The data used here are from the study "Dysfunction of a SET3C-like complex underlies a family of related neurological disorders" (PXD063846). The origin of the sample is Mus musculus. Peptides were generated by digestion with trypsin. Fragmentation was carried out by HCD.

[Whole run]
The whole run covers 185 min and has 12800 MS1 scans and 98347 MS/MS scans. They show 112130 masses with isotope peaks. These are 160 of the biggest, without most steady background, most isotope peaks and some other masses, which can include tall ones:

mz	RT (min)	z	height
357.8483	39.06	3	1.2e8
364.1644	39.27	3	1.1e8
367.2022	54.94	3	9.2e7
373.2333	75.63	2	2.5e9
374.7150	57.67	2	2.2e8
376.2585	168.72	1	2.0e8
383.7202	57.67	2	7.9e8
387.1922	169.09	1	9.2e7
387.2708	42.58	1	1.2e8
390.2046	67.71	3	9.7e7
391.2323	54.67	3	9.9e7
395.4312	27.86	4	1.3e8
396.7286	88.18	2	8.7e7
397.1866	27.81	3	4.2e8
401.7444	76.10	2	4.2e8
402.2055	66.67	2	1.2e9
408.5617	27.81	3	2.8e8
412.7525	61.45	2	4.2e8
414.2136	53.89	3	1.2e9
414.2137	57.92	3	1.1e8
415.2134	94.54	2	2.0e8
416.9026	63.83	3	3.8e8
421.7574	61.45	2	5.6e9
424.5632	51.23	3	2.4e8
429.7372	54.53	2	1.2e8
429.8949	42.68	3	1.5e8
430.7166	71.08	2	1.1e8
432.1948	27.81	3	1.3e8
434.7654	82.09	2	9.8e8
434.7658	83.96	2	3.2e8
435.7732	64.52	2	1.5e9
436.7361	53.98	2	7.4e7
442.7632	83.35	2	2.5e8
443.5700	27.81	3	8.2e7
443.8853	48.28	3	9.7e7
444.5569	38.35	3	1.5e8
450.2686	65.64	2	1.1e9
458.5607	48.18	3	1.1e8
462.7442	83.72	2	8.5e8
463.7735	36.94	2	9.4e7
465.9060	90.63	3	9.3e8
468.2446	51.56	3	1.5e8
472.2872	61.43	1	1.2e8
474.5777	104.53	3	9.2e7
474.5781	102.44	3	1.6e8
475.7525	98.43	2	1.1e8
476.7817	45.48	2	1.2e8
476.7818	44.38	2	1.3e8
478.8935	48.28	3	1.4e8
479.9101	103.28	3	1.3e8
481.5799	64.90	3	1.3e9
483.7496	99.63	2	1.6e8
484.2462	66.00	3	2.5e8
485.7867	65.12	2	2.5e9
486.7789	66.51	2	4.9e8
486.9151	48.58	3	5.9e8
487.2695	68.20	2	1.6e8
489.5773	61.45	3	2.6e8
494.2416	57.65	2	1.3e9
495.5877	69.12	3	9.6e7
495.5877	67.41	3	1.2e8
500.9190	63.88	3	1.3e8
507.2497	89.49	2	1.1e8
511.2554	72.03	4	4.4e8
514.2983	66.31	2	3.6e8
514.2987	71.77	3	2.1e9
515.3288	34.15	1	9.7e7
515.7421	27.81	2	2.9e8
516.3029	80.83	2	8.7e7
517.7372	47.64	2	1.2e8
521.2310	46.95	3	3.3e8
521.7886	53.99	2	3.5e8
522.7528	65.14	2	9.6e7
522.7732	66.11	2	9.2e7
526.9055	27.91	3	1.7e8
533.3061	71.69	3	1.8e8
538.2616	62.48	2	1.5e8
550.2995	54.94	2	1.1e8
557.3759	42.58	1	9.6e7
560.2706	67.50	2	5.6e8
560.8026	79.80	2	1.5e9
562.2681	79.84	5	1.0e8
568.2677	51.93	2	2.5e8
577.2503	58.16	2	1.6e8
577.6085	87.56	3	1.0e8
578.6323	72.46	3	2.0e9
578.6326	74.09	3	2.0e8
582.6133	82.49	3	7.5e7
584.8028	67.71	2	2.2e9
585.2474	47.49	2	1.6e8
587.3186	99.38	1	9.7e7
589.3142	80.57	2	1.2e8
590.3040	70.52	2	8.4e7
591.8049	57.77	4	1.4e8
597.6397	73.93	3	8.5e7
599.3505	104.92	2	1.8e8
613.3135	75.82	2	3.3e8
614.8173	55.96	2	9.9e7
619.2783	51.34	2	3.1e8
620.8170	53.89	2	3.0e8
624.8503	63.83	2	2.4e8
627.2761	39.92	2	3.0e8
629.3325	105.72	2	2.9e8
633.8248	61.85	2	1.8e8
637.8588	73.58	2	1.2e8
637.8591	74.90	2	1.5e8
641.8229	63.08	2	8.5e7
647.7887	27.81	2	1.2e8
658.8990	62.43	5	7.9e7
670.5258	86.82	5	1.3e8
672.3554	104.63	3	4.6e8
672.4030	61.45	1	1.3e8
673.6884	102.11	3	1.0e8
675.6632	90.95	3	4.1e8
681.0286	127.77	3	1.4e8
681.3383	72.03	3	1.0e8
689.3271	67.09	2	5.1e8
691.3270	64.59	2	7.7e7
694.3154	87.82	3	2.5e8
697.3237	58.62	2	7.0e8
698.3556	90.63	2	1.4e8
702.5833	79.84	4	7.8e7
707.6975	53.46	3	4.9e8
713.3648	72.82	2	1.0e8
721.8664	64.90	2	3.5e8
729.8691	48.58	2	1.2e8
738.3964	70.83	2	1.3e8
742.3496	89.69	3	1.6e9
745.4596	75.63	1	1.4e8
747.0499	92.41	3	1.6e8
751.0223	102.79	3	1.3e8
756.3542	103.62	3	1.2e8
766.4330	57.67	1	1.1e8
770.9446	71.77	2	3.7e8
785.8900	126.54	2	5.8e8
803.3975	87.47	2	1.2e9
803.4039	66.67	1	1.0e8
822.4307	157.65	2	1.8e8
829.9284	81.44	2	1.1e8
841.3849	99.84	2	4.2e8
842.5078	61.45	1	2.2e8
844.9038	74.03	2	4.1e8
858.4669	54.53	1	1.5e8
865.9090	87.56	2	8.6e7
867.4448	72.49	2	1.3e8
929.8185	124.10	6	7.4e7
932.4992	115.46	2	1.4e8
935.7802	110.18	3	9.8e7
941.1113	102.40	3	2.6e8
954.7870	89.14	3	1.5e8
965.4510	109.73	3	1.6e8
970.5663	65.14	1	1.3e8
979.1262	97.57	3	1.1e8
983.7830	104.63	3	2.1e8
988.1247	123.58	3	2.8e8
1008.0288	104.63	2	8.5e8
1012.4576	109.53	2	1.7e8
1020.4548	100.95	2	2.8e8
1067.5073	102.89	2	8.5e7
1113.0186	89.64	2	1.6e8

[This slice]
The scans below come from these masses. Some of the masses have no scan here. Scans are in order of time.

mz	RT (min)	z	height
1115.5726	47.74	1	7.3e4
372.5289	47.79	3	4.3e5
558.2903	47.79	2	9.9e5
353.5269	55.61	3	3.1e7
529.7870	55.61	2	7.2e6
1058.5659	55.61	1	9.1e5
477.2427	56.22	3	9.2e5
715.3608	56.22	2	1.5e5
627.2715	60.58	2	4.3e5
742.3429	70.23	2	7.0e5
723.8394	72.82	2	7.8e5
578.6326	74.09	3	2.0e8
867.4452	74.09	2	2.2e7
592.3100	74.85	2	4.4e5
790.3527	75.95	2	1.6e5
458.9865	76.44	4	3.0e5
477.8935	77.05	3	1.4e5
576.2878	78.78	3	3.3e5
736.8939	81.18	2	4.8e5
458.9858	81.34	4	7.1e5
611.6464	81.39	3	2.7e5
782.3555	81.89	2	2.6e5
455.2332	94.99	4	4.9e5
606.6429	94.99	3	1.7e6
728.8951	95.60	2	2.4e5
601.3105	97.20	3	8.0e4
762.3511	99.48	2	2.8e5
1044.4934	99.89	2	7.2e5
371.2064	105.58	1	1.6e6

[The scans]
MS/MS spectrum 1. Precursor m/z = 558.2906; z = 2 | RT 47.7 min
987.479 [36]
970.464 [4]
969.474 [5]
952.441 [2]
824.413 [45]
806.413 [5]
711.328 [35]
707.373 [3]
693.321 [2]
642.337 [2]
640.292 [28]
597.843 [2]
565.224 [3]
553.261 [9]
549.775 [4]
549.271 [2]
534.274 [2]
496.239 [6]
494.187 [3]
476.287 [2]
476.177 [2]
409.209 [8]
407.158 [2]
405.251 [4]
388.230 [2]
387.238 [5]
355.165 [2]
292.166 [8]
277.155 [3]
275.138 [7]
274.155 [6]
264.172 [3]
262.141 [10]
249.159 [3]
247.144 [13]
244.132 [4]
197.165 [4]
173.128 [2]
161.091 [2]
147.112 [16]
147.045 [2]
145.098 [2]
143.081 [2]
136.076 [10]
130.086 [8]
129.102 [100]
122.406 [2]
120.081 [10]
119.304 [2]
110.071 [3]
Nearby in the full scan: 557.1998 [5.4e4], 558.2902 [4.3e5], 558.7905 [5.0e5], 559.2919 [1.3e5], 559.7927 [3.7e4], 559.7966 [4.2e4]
Fragment ions: 147.112 is y1, 262.141 is y2, 409.209 is y3, 496.239 is y4, 553.261 is y5, 640.292 is y6, 711.328 is y7, 824.413 is y8, 987.479 is y9, 292.166 is b2, 405.251 is b3, 476.287 is b4, 707.373 is b7, 969.474 is b9, 129.102 is y1-H2O, 130.086 is y1-NH3, 244.132 is y2-H2O, 693.321 is y7-H2O, 806.413 is y8-H2O, 970.464 is y9-NH3, 274.155 is b2-H2O, 275.138 is b2-NH3, 387.238 is b3-H2O, 952.441 is b9-NH3, 264.172 is a2, 549.775 is precursor-NH3++, 249.159 is int(YL-CO), 277.155 is int(YL), 407.158 is int(GSFD), 120.081 is immonium F, 136.076 is immonium Y
ID: KYLASGSFDK
Assignment confidence: 99%
Also possible: none

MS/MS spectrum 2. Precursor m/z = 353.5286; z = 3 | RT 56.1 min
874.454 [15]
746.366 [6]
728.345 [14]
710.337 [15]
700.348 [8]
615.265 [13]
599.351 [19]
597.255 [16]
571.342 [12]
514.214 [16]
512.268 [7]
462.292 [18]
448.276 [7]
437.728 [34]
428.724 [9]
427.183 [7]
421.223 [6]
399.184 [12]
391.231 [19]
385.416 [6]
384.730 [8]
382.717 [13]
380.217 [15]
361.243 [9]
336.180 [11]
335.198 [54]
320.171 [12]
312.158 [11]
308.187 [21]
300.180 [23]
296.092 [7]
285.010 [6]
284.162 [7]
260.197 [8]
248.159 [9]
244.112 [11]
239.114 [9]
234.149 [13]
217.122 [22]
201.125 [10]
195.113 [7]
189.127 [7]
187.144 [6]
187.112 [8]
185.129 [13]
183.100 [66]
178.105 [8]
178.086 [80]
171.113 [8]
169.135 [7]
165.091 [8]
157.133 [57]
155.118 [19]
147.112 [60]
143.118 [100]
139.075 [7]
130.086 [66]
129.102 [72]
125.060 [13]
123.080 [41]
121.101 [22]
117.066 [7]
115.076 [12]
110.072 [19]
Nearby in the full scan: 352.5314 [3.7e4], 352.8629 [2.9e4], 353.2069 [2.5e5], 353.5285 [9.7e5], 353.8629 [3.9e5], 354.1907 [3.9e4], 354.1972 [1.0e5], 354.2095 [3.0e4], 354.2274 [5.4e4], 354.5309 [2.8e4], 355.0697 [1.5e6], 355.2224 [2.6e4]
Fragment ions: 147.112 is y1, 260.197 is y2, 187.144 is y3++, 427.183 is b4, 514.214 is b5, 615.265 is b6, 129.102 is y1-H2O, 130.086 is y1-NH3, 308.187 is y6-NH3++, 296.092 is b3-H2O, 597.255 is b6-H2O, 399.184 is a4
ID: (+26)-GDDLSTAILK
Assignment confidence: 85%
Also possible: none of these 15%

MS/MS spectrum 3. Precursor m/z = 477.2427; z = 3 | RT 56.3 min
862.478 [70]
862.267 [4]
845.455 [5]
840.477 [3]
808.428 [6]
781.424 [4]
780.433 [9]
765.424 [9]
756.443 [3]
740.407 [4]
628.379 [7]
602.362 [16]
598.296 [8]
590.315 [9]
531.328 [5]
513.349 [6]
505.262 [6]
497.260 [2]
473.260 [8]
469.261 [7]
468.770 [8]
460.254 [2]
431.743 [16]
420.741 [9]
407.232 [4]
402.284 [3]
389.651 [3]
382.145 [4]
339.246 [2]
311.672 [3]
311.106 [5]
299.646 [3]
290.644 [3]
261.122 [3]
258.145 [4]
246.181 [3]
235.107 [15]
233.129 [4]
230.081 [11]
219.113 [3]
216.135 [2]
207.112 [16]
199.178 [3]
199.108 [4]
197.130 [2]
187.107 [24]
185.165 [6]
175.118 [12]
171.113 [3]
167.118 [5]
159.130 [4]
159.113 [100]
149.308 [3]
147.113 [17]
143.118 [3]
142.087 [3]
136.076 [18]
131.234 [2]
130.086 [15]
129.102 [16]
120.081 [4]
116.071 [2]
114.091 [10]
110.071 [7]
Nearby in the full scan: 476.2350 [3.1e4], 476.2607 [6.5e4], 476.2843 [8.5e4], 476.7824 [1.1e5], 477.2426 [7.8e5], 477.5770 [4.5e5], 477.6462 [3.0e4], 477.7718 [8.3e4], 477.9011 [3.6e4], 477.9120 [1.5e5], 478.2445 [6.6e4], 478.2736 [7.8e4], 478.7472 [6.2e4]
Fragment ions: 175.118 is y1, 402.284 is y3, 531.328 is y4, 602.362 is y5, 765.424 is y6, 862.478 is y7, 431.743 is y7++, 505.262 is y8++, 187.107 is b2, 258.145 is b3, 845.455 is y7-NH3, 473.260 is y8-CH4SO++, 159.113 is a2, 143.118 is int(VA-CO), 171.113 is int(VA), 207.112 is int(AY-CO), 233.129 is int(PY-CO), 235.107 is int(AY), 261.122 is int(PY), 311.106 is int(YM(ox)), 382.145 is int(AYM(ox)), 136.076 is immonium Y
ID: SVAYM(ox)PYAEVKR
Assignment confidence: 99%
Also possible: none

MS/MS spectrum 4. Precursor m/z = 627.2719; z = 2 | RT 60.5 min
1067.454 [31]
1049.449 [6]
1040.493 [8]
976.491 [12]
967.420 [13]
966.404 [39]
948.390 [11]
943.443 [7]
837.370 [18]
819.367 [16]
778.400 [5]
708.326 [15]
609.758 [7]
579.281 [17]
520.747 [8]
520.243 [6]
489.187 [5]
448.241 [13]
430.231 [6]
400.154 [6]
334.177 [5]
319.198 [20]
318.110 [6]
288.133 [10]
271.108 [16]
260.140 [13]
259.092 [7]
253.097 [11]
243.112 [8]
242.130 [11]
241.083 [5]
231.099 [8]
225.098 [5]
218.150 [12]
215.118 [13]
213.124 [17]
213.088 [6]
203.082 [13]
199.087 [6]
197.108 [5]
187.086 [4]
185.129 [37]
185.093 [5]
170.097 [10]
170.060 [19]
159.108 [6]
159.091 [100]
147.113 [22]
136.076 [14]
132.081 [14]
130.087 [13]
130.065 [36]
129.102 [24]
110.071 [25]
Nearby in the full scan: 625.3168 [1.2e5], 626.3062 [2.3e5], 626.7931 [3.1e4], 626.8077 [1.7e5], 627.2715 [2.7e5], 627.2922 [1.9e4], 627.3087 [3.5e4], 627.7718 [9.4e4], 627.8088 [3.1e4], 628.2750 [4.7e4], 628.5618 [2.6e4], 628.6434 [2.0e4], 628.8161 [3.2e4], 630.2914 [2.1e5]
Fragment ions: 147.113 is y1, 218.150 is y2, 319.198 is y3, 448.241 is y4, 579.281 is y5, 708.326 is y6, 837.370 is y7, 966.404 is y8, 1067.454 is y9, 288.133 is b2, 129.102 is y1-H2O, 130.087 is y1-NH3, 430.231 is y4-H2O, 819.367 is y7-H2O, 948.390 is y8-H2O, 1049.449 is y9-H2O, 260.140 is a2, 213.088 is int(TE-H2O), 231.099 is int(TE), 241.083 is int(EE-H2O), 259.092 is int(EE), 489.187 is int(TEEE), 159.091 is immonium W
ID: WTEEEMETAK
Assignment confidence: 99%
Also possible: none

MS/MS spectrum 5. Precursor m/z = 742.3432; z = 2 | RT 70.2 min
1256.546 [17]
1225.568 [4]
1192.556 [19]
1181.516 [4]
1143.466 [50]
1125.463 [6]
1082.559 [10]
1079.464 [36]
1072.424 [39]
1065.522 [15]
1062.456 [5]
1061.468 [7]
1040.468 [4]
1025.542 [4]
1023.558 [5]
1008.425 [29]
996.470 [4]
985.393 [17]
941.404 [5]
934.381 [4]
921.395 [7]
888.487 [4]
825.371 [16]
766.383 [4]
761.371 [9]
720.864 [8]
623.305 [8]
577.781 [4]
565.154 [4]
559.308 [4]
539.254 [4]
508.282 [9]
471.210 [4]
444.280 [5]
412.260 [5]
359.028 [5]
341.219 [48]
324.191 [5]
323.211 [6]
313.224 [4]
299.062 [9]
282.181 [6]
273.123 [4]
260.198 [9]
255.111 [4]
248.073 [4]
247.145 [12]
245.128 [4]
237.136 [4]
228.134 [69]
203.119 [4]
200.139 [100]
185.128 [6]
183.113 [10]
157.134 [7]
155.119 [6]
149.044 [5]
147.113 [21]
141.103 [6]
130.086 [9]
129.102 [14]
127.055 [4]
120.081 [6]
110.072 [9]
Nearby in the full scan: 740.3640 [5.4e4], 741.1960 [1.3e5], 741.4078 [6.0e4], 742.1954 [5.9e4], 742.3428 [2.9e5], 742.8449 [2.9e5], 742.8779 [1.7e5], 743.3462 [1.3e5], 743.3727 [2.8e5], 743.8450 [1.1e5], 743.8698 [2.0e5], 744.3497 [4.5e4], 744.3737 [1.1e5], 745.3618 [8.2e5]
Fragment ions: 147.113 is y1, 260.198 is y2, 508.282 is y4, 623.305 is y5, 825.371 is y7, 985.393 is y8, 1072.424 is y9, 1143.466 is y10, 1256.546 is y11, 228.134 is b2, 341.219 is b3, 412.260 is b4, 129.102 is y1-H2O, 130.086 is y1-NH3, 444.280 is y4-CH4SO, 559.308 is y5-CH4SO, 761.371 is y7-CH4SO, 921.395 is y8-CH4SO, 1008.425 is y9-CH4SO, 1079.464 is y10-CH4SO, 1125.463 is y10-H2O, 1192.556 is y11-CH4SO, 323.211 is b3-H2O, 324.191 is b3-NH3, 200.139 is a2, 313.224 is a3, 157.134 is int(LA-CO), 185.128 is int(LA)
ID: NLLASC(cam)SDDM(ox)TLK
Assignment confidence: 99%
Also possible: none

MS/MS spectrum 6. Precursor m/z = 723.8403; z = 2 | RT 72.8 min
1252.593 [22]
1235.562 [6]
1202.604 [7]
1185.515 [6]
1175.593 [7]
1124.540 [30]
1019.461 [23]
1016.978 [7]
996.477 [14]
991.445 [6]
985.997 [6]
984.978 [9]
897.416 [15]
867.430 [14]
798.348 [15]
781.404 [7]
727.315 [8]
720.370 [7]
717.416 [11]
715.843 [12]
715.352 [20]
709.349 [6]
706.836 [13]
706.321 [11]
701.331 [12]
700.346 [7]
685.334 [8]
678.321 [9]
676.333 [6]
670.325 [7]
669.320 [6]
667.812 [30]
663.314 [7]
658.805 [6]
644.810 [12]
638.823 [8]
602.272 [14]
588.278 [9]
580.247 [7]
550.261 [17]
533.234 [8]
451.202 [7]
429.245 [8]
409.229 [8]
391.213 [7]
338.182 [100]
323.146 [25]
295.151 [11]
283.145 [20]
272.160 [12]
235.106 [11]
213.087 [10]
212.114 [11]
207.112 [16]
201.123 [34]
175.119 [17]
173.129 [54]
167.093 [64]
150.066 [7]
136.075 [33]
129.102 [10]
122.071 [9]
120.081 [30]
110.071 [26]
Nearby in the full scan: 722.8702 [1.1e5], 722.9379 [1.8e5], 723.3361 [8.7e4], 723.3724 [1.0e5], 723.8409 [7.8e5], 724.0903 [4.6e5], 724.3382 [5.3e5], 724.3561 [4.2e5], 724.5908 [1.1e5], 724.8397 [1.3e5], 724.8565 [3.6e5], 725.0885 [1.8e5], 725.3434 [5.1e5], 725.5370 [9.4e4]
Fragment ions: 175.119 is y1, 338.182 is y2, 550.261 is y4, 720.370 is y6, 867.430 is y7, 996.477 is y8, 1124.540 is y9, 1252.593 is y10, 323.146 is b2, 451.202 is b3, 580.247 is b4, 727.315 is b5, 798.348 is b6, 897.416 is b7, 533.234 is y4-NH3, 1235.562 is y10-NH3, 167.093 is a1, 295.151 is a2, 213.087 is int(PD), 110.071 is immonium H, 120.081 is immonium F, 136.075 is immonium Y
ID: (cam)-HQQEFAVPDYR
Assignment confidence: 60%
Also possible: H(cam)QQEFAVPDYR 25%

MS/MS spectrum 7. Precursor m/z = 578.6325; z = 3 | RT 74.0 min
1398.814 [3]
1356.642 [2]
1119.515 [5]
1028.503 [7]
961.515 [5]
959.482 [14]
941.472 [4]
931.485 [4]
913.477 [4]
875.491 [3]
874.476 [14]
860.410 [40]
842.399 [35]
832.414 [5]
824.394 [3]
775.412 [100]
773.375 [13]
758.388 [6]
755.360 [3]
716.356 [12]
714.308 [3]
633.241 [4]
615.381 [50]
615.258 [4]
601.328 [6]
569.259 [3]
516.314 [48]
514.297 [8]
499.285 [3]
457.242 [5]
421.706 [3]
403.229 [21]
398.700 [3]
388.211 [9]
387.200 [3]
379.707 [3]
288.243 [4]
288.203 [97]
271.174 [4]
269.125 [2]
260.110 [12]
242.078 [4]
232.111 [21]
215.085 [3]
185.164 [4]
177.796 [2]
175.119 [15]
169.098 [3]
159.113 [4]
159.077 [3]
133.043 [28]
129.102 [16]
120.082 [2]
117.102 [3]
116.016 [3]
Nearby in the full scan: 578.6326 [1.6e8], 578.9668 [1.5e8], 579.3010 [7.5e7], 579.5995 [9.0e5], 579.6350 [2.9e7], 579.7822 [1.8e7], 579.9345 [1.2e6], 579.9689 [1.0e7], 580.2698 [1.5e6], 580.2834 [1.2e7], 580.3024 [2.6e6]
Fragment ions: 175.119 is y1, 288.203 is y2, 403.229 is y3, 516.314 is y4, 615.381 is y5, 775.412 is y6, 388.211 is y6++, 874.476 is y7, 961.515 is y8, 514.297 is b6, 601.328 is b7, 716.356 is b8, 773.375 is b9, 860.410 is b10, 959.482 is b11, 1119.515 is b12, 271.174 is y2-NH3, 499.285 is y4-NH3, 758.388 is y6-NH3, 755.360 is b9-H2O, 842.399 is b10-H2O, 421.706 is b10-H2O++, 941.472 is b11-H2O, 832.414 is a10, 931.485 is a11, 159.077 is int(AS), 133.043 is immonium C(cam)
ID: KVGASASDGSVC(cam)VLDLR
Assignment confidence: 99%
Also possible: none

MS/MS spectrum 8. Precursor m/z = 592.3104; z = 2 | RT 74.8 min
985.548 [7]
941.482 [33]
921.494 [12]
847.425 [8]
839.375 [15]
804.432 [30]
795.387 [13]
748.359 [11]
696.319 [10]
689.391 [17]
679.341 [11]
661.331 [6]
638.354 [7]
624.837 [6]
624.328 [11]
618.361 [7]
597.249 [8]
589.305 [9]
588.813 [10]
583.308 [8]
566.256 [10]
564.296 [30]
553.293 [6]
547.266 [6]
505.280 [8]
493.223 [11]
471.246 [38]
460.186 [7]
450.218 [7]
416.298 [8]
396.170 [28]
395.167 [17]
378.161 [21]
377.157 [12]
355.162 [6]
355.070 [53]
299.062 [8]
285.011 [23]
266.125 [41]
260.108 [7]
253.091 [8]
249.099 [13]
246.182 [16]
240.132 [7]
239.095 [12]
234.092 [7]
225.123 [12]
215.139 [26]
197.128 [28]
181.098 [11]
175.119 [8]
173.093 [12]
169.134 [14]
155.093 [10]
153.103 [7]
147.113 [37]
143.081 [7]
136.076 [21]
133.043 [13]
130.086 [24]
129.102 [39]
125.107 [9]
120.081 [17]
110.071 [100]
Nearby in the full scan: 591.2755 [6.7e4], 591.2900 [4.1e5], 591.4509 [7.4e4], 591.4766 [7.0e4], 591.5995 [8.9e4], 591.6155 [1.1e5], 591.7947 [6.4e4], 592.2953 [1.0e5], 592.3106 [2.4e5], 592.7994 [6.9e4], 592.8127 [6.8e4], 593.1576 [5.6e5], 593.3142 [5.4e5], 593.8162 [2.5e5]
Fragment ions: 147.113 is y1, 246.182 is y2, 505.280 is y4, 618.361 is y5, 804.432 is y7, 941.482 is y8, 471.246 is y8++, 566.256 is b5, 679.341 is b6, 839.375 is b7, 129.102 is y1-H2O, 130.086 is y1-NH3, 225.123 is b2-H2O, 661.331 is b6-H2O, 215.139 is a2, 583.308 is precursor-H2O++, 460.186 is int(DALC(cam)), 110.071 is immonium H, 133.043 is immonium C(cam)
ID: (ac)-SLHDALC(cam)VVK
Assignment confidence: 85%
Also possible: none of these 15%

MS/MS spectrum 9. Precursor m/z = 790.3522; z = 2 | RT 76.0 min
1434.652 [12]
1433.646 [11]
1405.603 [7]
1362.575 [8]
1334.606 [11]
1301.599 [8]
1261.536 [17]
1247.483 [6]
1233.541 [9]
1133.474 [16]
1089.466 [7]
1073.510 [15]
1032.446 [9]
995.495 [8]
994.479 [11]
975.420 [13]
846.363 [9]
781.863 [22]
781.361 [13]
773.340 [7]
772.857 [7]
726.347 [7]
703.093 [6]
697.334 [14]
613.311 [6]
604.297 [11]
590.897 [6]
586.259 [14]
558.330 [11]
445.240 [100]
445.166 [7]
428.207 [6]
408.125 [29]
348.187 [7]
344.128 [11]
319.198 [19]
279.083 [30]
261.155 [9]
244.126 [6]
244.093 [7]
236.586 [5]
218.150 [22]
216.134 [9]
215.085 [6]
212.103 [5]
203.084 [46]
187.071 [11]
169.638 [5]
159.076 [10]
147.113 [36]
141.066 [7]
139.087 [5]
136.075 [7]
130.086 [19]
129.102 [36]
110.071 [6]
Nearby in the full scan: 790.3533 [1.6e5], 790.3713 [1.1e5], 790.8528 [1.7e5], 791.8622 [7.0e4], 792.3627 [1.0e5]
Fragment ions: 147.113 is y1, 261.155 is y2, 348.187 is y3, 445.240 is y4, 1073.510 is y10, 279.083 is b2, 408.125 is b3, 129.102 is y1-H2O, 130.086 is y1-NH3, 244.126 is y2-NH3, 215.085 is b2-CH4SO, 344.128 is b3-CH4SO
ID: MM(ox)EVDGDVEIPSNK
Assignment confidence: 55%
Also possible: M(ox)MEVDGDVEIPSNK 45%

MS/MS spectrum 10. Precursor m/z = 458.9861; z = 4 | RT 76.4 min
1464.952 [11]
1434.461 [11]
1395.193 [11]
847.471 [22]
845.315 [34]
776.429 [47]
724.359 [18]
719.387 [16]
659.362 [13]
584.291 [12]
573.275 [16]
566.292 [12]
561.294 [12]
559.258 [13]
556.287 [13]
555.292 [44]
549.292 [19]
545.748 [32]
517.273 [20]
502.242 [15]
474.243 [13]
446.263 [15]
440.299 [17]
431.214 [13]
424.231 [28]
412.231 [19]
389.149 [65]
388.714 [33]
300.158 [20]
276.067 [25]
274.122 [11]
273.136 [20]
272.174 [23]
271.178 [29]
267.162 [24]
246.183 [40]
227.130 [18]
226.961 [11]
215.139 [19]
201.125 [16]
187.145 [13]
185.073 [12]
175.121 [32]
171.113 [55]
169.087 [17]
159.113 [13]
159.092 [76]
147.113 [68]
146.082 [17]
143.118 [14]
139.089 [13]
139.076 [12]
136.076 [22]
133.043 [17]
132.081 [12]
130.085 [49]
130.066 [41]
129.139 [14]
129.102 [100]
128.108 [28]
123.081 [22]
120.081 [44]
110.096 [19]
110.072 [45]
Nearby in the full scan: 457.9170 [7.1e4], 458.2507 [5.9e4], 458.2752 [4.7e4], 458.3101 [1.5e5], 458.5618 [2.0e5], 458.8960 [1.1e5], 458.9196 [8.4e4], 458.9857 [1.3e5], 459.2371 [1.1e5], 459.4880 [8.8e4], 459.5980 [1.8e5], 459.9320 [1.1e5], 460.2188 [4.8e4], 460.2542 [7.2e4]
Fragment ions: 147.113 is y1, 412.231 is y3, 549.292 is y4, 719.387 is y6, 776.429 is y7, 388.714 is y7++, 424.231 is y8++, 517.273 is y9++, 274.122 is b2, 389.149 is b3, 502.242 is b4, 573.275 is b5, 129.102 is y1-H2O, 130.085 is y1-NH3, 201.125 is y2-NH3, 474.243 is a4, 300.158 is int(DIA), 110.072 is immonium H, 133.043 is immonium C(cam), 159.092 is immonium W
ID: IC(cam)DIAINWAGGLHH(cam)AK
Assignment confidence: 70%
Also possible: none of these 30%

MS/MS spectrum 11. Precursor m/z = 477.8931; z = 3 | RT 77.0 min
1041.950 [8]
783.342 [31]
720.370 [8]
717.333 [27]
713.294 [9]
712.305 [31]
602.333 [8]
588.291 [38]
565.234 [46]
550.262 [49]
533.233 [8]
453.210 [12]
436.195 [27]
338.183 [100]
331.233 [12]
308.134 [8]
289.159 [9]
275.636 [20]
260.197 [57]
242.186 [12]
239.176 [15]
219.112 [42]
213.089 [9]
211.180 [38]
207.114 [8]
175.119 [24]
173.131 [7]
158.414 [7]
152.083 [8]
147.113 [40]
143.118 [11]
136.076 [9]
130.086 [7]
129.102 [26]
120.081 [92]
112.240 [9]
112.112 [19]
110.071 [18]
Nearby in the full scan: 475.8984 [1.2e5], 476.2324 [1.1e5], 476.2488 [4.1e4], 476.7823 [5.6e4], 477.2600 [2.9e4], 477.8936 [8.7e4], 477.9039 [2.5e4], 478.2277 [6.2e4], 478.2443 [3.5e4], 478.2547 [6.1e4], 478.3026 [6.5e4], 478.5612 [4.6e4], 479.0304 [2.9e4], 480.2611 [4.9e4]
Fragment ions: 175.119 is y1, 338.183 is y2, 453.210 is y3, 550.262 is y4, 275.636 is y4++, 720.370 is y6, 308.134 is b2, 436.195 is b3, 565.234 is b4, 712.305 is b5, 783.342 is b6, 533.233 is y4-NH3, 152.083 is a1, 213.089 is int(PD), 219.112 is int(FA), 110.071 is immonium H, 120.081 is immonium F, 136.076 is immonium Y
ID: (ac)-HQQEFAVPDYR
Assignment confidence: 85%
Also possible: none of these 15%

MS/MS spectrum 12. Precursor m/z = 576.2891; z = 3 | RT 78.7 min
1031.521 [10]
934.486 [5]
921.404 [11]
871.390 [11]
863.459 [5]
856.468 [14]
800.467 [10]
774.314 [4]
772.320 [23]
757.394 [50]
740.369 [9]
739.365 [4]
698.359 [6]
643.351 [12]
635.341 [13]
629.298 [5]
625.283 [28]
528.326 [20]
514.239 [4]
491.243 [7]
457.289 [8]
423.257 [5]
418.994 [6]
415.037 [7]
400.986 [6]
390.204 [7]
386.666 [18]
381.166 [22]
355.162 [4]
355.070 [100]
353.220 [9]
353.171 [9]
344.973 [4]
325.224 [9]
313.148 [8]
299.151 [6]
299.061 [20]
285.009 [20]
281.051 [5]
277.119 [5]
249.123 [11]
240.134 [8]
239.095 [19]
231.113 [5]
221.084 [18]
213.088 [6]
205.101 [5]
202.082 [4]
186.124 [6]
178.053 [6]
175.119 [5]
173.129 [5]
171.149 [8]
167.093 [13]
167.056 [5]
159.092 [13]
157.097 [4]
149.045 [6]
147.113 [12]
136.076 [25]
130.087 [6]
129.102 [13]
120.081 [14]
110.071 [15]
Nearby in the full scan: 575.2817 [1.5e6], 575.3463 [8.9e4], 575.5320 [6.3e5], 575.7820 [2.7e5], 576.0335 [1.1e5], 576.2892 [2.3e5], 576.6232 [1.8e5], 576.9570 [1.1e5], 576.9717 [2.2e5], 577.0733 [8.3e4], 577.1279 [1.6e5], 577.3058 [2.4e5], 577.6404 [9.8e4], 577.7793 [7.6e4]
Fragment ions: 147.113 is y1, 457.289 is y4, 528.326 is y5, 643.351 is y6, 757.394 is y7, 856.468 is y8, 381.166 is b2, 625.283 is b4, 313.148 is b4++, 772.320 is b5, 386.666 is b5++, 871.390 is b6, 129.102 is y1-H2O, 130.087 is y1-NH3, 740.369 is y7-NH3, 167.093 is a1, 353.171 is a2, 110.071 is immonium H, 120.081 is immonium F, 159.092 is immonium W
ID: (cam)-HWPFM(ox)VVNDAGRPK
Assignment confidence: 50%
Also possible: H(cam)WPFM(ox)VVNDAGRPK 20%; none of these 30%

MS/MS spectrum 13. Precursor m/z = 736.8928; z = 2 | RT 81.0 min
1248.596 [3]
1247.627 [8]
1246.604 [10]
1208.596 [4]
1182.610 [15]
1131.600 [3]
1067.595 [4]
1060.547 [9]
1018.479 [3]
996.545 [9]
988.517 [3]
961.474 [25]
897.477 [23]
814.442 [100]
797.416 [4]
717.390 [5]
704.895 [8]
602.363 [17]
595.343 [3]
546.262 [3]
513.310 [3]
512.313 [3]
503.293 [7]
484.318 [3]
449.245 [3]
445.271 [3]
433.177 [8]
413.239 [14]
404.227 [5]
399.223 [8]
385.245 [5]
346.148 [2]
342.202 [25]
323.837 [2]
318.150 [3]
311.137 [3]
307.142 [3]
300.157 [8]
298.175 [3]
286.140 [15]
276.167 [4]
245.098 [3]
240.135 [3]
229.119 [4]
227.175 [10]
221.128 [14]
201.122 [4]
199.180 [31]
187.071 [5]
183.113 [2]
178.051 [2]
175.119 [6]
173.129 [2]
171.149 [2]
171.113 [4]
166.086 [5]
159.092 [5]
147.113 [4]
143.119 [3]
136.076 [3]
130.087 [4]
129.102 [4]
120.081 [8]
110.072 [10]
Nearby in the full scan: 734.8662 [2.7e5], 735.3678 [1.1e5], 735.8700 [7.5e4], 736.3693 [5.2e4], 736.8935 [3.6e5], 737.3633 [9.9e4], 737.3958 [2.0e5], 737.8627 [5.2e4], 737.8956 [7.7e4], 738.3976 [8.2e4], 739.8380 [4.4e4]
Fragment ions: 175.119 is y1, 276.167 is y2, 404.227 is y3, 503.293 is y4, 602.363 is y5, 717.390 is y6, 814.442 is y7, 961.474 is y8, 1060.547 is y9, 1246.604 is y11, 227.175 is b2, 342.202 is b3, 413.239 is b4, 512.313 is b5, 797.416 is y7-NH3, 897.477 is y8-CH4SO, 996.545 is y9-CH4SO, 1182.610 is y11-CH4SO, 595.343 is b6-CH4SO, 199.180 is a2, 385.245 is a4, 704.895 is precursor-CH4SO++, 143.119 is int(AV-CO), 171.113 is int(AV), 187.071 is int(DA), 201.122 is int(ID-CO), 229.119 is int(ID), 286.140 is int(DAV), 300.157 is int(IDA), 318.150 is int(AVM(ox)), 399.223 is int(IDAV), 433.177 is int(DAVM(ox))
ID: LIDAVM(ox)PDVVQTR
Assignment confidence: 99%
Also possible: none

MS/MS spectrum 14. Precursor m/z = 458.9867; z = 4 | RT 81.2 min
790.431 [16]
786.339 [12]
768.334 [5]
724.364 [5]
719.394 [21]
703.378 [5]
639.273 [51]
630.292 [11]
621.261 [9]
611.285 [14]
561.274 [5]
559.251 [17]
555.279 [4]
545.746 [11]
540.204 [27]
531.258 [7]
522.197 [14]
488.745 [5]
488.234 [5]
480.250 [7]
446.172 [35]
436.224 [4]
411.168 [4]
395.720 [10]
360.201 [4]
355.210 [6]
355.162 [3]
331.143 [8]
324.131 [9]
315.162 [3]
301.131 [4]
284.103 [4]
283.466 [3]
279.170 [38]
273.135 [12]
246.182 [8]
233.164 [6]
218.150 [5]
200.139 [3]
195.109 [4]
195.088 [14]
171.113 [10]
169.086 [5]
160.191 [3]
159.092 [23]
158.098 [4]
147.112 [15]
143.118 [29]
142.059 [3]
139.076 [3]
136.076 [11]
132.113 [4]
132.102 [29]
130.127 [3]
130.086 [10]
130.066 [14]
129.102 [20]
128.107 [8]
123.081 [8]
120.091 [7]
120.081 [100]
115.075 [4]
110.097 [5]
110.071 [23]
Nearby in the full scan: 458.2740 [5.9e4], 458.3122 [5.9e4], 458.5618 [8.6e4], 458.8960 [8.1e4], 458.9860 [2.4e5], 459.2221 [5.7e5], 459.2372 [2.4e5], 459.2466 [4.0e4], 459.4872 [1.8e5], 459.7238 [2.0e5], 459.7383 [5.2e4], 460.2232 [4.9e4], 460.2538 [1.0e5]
Fragment ions: 147.112 is y1, 218.150 is y2, 355.210 is y3, 719.394 is y7, 360.201 is y7++, 790.431 is y8, 395.720 is y8++, 171.113 is b1, 331.143 is b2, 446.172 is b3, 559.251 is b4, 630.292 is b5, 129.102 is y1-H2O, 130.086 is y1-NH3, 200.139 is y2-H2O, 480.250 is y9-NH3++, 143.118 is a1, 531.258 is a4, 110.071 is immonium H, 159.092 is immonium W
ID: (cam)-IC(cam)DIAINWAGGLHHAK
Assignment confidence: 90%
Also possible: none

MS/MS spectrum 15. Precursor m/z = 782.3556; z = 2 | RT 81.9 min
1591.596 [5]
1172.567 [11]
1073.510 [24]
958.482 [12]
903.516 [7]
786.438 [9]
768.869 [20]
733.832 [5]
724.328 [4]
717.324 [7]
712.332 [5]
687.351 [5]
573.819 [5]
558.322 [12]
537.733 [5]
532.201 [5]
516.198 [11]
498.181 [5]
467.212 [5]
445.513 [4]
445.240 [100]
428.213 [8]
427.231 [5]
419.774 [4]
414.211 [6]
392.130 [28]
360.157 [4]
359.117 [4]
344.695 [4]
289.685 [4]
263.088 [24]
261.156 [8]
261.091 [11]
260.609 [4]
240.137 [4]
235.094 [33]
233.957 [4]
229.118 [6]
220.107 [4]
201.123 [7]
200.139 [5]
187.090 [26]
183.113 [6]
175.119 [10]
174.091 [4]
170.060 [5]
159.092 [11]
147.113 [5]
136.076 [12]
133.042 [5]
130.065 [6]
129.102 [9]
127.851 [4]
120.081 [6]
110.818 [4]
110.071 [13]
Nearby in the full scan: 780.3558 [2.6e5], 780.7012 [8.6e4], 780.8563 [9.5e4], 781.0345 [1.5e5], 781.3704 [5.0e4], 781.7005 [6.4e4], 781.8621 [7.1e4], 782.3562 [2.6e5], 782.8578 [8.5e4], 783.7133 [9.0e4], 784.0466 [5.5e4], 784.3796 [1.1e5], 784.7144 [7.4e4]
Fragment ions: 147.113 is y1, 261.156 is y2, 445.240 is y4, 558.322 is y5, 786.438 is y7, 958.482 is y9, 1073.510 is y10, 263.088 is b2, 392.130 is b3, 129.102 is y1-H2O, 427.231 is y4-H2O, 428.213 is y4-NH3, 235.094 is a2, 201.123 is int(EV-CO), 229.118 is int(EV), 261.091 is int(ME), 360.157 is int(MEV)
ID: MMEVDGDVEIPSNK
Assignment confidence: 99%
Also possible: none

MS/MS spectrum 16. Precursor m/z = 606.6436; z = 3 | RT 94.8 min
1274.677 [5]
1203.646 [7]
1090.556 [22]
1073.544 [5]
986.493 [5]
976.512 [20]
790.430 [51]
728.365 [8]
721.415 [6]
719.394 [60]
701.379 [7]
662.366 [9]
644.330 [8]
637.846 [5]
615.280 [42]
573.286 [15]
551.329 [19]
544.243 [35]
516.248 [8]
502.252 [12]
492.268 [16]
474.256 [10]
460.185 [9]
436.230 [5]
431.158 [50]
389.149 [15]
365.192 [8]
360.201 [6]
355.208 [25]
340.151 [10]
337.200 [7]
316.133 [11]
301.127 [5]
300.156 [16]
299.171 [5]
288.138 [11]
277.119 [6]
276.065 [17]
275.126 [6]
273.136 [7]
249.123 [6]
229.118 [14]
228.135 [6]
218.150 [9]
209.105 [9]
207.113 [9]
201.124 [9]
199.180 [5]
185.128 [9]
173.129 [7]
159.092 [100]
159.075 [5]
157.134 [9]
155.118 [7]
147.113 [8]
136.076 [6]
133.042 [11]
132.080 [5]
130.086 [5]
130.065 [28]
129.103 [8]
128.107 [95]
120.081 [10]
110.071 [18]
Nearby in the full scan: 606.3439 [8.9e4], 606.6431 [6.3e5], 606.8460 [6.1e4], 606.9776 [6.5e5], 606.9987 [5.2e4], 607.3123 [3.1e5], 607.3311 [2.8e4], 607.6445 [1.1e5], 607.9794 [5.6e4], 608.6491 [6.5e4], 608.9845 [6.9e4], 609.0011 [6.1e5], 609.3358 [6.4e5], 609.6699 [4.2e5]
Relative to scan 14, the neutral mass is about 15.01 Da lighter. The peaks in common include scan 14's y1, y2, y3, y7, y7++ and y8. Moved by the same mass: that scan's b2 to 316.133, b3 to 431.158, b4 to 544.243, b5 to 615.280.
Fragment ions: 147.113 is y1, 218.150 is y2, 355.208 is y3, 492.268 is y4, 662.366 is y6, 719.394 is y7, 360.201 is y7++, 790.430 is y8, 976.512 is y9, 1090.556 is y10, 1203.646 is y11, 1274.677 is y12, 637.846 is y12++, 316.133 is b2, 431.158 is b3, 544.243 is b4, 615.280 is b5, 728.365 is b6, 129.103 is y1-H2O, 130.086 is y1-NH3, 201.124 is y2-NH3, 337.200 is y3-H2O, 474.256 is y4-H2O, 128.107 is a1, 288.138 is a2, 516.248 is a4, 157.134 is int(IA-CO), 185.128 is int(IA), 209.105 is int(HA), 228.135 is int(IN), 229.118 is int(DI), 273.136 is int(NW-CO), 275.126 is int(HH), 276.065 is int(C(cam)D), 299.171 is int(AIN), 300.156 is int(DIA), 301.127 is int(NW), 365.192 is int(GGLH), 389.149 is int(C(cam)DI), 460.185 is int(C(cam)DIA), 110.071 is immonium H, 133.042 is immonium C(cam), 159.092 is immonium W
ID: (ac)-IC(cam)DIAINWAGGLHHAK
Assignment confidence: 90%
Also possible: none

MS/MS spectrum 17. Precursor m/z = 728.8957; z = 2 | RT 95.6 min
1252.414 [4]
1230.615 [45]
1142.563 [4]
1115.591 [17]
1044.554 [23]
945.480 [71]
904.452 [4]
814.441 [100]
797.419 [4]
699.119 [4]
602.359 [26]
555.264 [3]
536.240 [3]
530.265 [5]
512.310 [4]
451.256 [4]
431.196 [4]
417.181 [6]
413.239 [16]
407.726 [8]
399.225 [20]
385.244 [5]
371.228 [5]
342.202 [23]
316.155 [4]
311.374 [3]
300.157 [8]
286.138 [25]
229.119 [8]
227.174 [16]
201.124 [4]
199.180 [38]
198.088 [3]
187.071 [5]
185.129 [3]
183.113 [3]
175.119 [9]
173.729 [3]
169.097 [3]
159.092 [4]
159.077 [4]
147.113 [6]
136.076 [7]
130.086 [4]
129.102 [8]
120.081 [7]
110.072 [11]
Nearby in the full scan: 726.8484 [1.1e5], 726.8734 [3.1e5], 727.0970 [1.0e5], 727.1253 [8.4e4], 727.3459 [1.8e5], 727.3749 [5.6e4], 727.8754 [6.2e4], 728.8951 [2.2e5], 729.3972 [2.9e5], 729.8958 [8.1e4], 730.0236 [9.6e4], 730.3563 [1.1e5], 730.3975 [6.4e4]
Compared with scan 13, the neutral mass is about 15.99 Da lighter. Shared peaks include that scan's b2, b3, b4, b5, y1, y5 and y7. Moved by the same mass: scan 13's y8 to 945.480, y9 to 1044.554, y11 to 1230.615.
Fragment ions: 175.119 is y1, 602.359 is y5, 814.441 is y7, 407.726 is y7++, 945.480 is y8, 1044.554 is y9, 1115.591 is y10, 1230.615 is y11, 227.174 is b2, 342.202 is b3, 413.239 is b4, 512.310 is b5, 797.419 is y7-NH3, 199.180 is a2, 385.244 is a4, 159.077 is int(DA-CO), 187.071 is int(DA), 201.124 is int(ID-CO), 229.119 is int(ID), 286.138 is int(DAV), 300.157 is int(IDA), 399.225 is int(IDAV), 417.181 is int(DAVM)
ID: LIDAVMPDVVQTR
Assignment confidence: 99%
Also possible: none

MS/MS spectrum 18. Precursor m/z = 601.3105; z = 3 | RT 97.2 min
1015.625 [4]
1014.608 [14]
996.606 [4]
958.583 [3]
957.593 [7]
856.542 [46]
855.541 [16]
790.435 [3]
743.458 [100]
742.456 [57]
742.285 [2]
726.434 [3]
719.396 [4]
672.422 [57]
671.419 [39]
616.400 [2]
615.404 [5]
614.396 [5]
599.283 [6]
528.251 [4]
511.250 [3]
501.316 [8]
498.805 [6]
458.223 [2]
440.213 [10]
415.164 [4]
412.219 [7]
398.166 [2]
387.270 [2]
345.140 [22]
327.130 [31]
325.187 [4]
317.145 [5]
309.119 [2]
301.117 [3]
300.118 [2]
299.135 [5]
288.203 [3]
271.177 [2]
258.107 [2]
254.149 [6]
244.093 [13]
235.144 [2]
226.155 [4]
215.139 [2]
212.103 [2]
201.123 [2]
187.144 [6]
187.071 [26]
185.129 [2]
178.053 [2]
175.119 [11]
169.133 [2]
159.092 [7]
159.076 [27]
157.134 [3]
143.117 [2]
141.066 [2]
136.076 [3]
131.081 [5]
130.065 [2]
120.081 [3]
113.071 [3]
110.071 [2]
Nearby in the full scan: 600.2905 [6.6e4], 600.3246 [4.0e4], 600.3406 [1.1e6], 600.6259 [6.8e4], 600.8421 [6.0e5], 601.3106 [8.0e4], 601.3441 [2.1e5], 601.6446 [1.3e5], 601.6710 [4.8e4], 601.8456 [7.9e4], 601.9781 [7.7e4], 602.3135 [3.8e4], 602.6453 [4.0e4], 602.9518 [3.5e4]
Fragment ions: 719.396 is y7, 790.435 is y8, 415.164 is b3, 528.251 is b4, 599.283 is b5, 201.123 is y2-NH3, 110.071 is immonium H, 159.092 is immonium W
ID: (+26)-IC(cam)DIAINWAGGLHHAK
Assignment confidence: 40%
Also possible: none of these 60%

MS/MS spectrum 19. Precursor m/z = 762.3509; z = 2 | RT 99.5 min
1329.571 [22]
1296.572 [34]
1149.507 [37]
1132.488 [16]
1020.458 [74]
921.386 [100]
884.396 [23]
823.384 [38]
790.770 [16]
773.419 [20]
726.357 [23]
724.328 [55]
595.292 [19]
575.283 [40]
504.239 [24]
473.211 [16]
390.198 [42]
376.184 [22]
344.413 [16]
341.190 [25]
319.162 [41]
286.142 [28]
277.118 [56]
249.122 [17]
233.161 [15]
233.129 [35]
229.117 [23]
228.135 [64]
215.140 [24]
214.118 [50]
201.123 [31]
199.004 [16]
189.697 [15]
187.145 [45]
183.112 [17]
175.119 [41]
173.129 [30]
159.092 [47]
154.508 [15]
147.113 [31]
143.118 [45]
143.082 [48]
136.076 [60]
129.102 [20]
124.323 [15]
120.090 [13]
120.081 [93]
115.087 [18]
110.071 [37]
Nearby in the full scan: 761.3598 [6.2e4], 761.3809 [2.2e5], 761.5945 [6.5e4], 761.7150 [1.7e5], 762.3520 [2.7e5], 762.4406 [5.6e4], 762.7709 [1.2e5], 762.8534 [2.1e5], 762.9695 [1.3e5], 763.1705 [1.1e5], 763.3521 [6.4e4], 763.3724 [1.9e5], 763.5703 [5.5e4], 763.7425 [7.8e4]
Fragment ions: 147.113 is y1, 319.162 is y3, 390.198 is y4, 575.283 is y6, 921.386 is y8, 1020.458 is y9, 1149.507 is y10, 1296.572 is y11, 228.135 is b3, 504.239 is b5, 129.102 is y1-H2O, 1132.488 is y10-NH3, 376.184 is int(FEV), 120.081 is immonium F, 159.092 is immonium W
ID: GGIFEVC(cam)WNAAGDK
Assignment confidence: 99%
Also possible: none

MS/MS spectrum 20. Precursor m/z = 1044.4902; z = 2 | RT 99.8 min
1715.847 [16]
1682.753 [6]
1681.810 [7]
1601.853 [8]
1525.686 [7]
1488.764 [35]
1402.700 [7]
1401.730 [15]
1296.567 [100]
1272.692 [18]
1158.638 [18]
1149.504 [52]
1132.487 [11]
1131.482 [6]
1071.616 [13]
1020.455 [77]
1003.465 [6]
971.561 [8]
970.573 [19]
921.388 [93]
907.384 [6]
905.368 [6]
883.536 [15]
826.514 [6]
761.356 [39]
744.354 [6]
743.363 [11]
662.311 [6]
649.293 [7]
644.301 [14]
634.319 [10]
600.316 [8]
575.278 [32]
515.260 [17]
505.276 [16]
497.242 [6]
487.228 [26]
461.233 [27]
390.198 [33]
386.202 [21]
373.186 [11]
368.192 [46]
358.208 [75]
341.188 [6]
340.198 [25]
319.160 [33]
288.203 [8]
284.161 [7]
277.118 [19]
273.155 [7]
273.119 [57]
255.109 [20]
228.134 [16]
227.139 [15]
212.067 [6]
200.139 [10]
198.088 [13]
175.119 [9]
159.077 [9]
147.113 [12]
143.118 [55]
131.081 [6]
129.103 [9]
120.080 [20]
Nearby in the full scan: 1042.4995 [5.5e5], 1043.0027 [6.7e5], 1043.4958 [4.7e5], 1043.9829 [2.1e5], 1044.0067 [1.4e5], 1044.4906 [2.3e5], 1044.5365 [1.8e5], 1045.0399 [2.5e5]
Relative to scan 19, this peptide measures about 564.28 Da heavier. Shared peaks include scan 19's y1, y3, y4, y6, y8, y9, y10 and y11.
Fragment ions: 147.113 is y1, 319.160 is y3, 390.198 is y4, 461.233 is y5, 575.278 is y6, 761.356 is y7, 921.388 is y8, 1020.455 is y9, 1149.504 is y10, 1296.567 is y11, 129.103 is y1-H2O, 1131.482 is y10-H2O, 131.081 is int(GT-CO), 159.077 is int(GT), 228.134 is int(GGI), 273.119 is int(GTGG), 277.118 is int(FE), 120.080 is immonium F
ID: SYRGTGGIFEVC(cam)WNAAGDK
Assignment confidence: 90%
Also possible: none

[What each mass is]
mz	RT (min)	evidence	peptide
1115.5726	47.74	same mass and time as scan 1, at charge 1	KYLASGSFDK
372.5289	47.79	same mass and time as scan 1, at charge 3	KYLASGSFDK
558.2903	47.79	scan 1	KYLASGSFDK
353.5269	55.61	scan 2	(+26)-GDDLSTAILK
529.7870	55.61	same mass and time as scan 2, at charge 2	(+26)-GDDLSTAILK
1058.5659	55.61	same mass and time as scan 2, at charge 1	(+26)-GDDLSTAILK
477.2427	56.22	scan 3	SVAYM(ox)PYAEVKR
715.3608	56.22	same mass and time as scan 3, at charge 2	SVAYM(ox)PYAEVKR
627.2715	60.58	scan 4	WTEEEMETAK
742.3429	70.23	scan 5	NLLASC(cam)SDDM(ox)TLK
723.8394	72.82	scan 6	(cam)-HQQEFAVPDYR (site uncertain)
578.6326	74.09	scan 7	KVGASASDGSVC(cam)VLDLR
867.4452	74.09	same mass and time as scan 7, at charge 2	KVGASASDGSVC(cam)VLDLR
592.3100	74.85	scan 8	(ac)-SLHDALC(cam)VVK
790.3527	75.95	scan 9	MM(ox)EVDGDVEIPSNK (site uncertain)
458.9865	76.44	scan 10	IC(cam)DIAINWAGGLHH(cam)AK (uncertain)
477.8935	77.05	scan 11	(ac)-HQQEFAVPDYR
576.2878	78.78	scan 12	(cam)-HWPFM(ox)VVNDAGRPK (uncertain)
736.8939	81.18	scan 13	LIDAVM(ox)PDVVQTR
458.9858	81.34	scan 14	(cam)-IC(cam)DIAINWAGGLHHAK
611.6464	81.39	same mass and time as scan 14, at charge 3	(cam)-IC(cam)DIAINWAGGLHHAK
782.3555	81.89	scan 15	MMEVDGDVEIPSNK
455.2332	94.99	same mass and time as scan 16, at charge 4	(ac)-IC(cam)DIAINWAGGLHHAK
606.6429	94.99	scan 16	(ac)-IC(cam)DIAINWAGGLHHAK
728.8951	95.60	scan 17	LIDAVMPDVVQTR
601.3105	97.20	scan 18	(+26)-IC(cam)DIAINWAGGLHHAK (only a guess)
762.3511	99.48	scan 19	GGIFEVC(cam)WNAAGDK
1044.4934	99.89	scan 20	SYRGTGGIFEVC(cam)WNAAGDK
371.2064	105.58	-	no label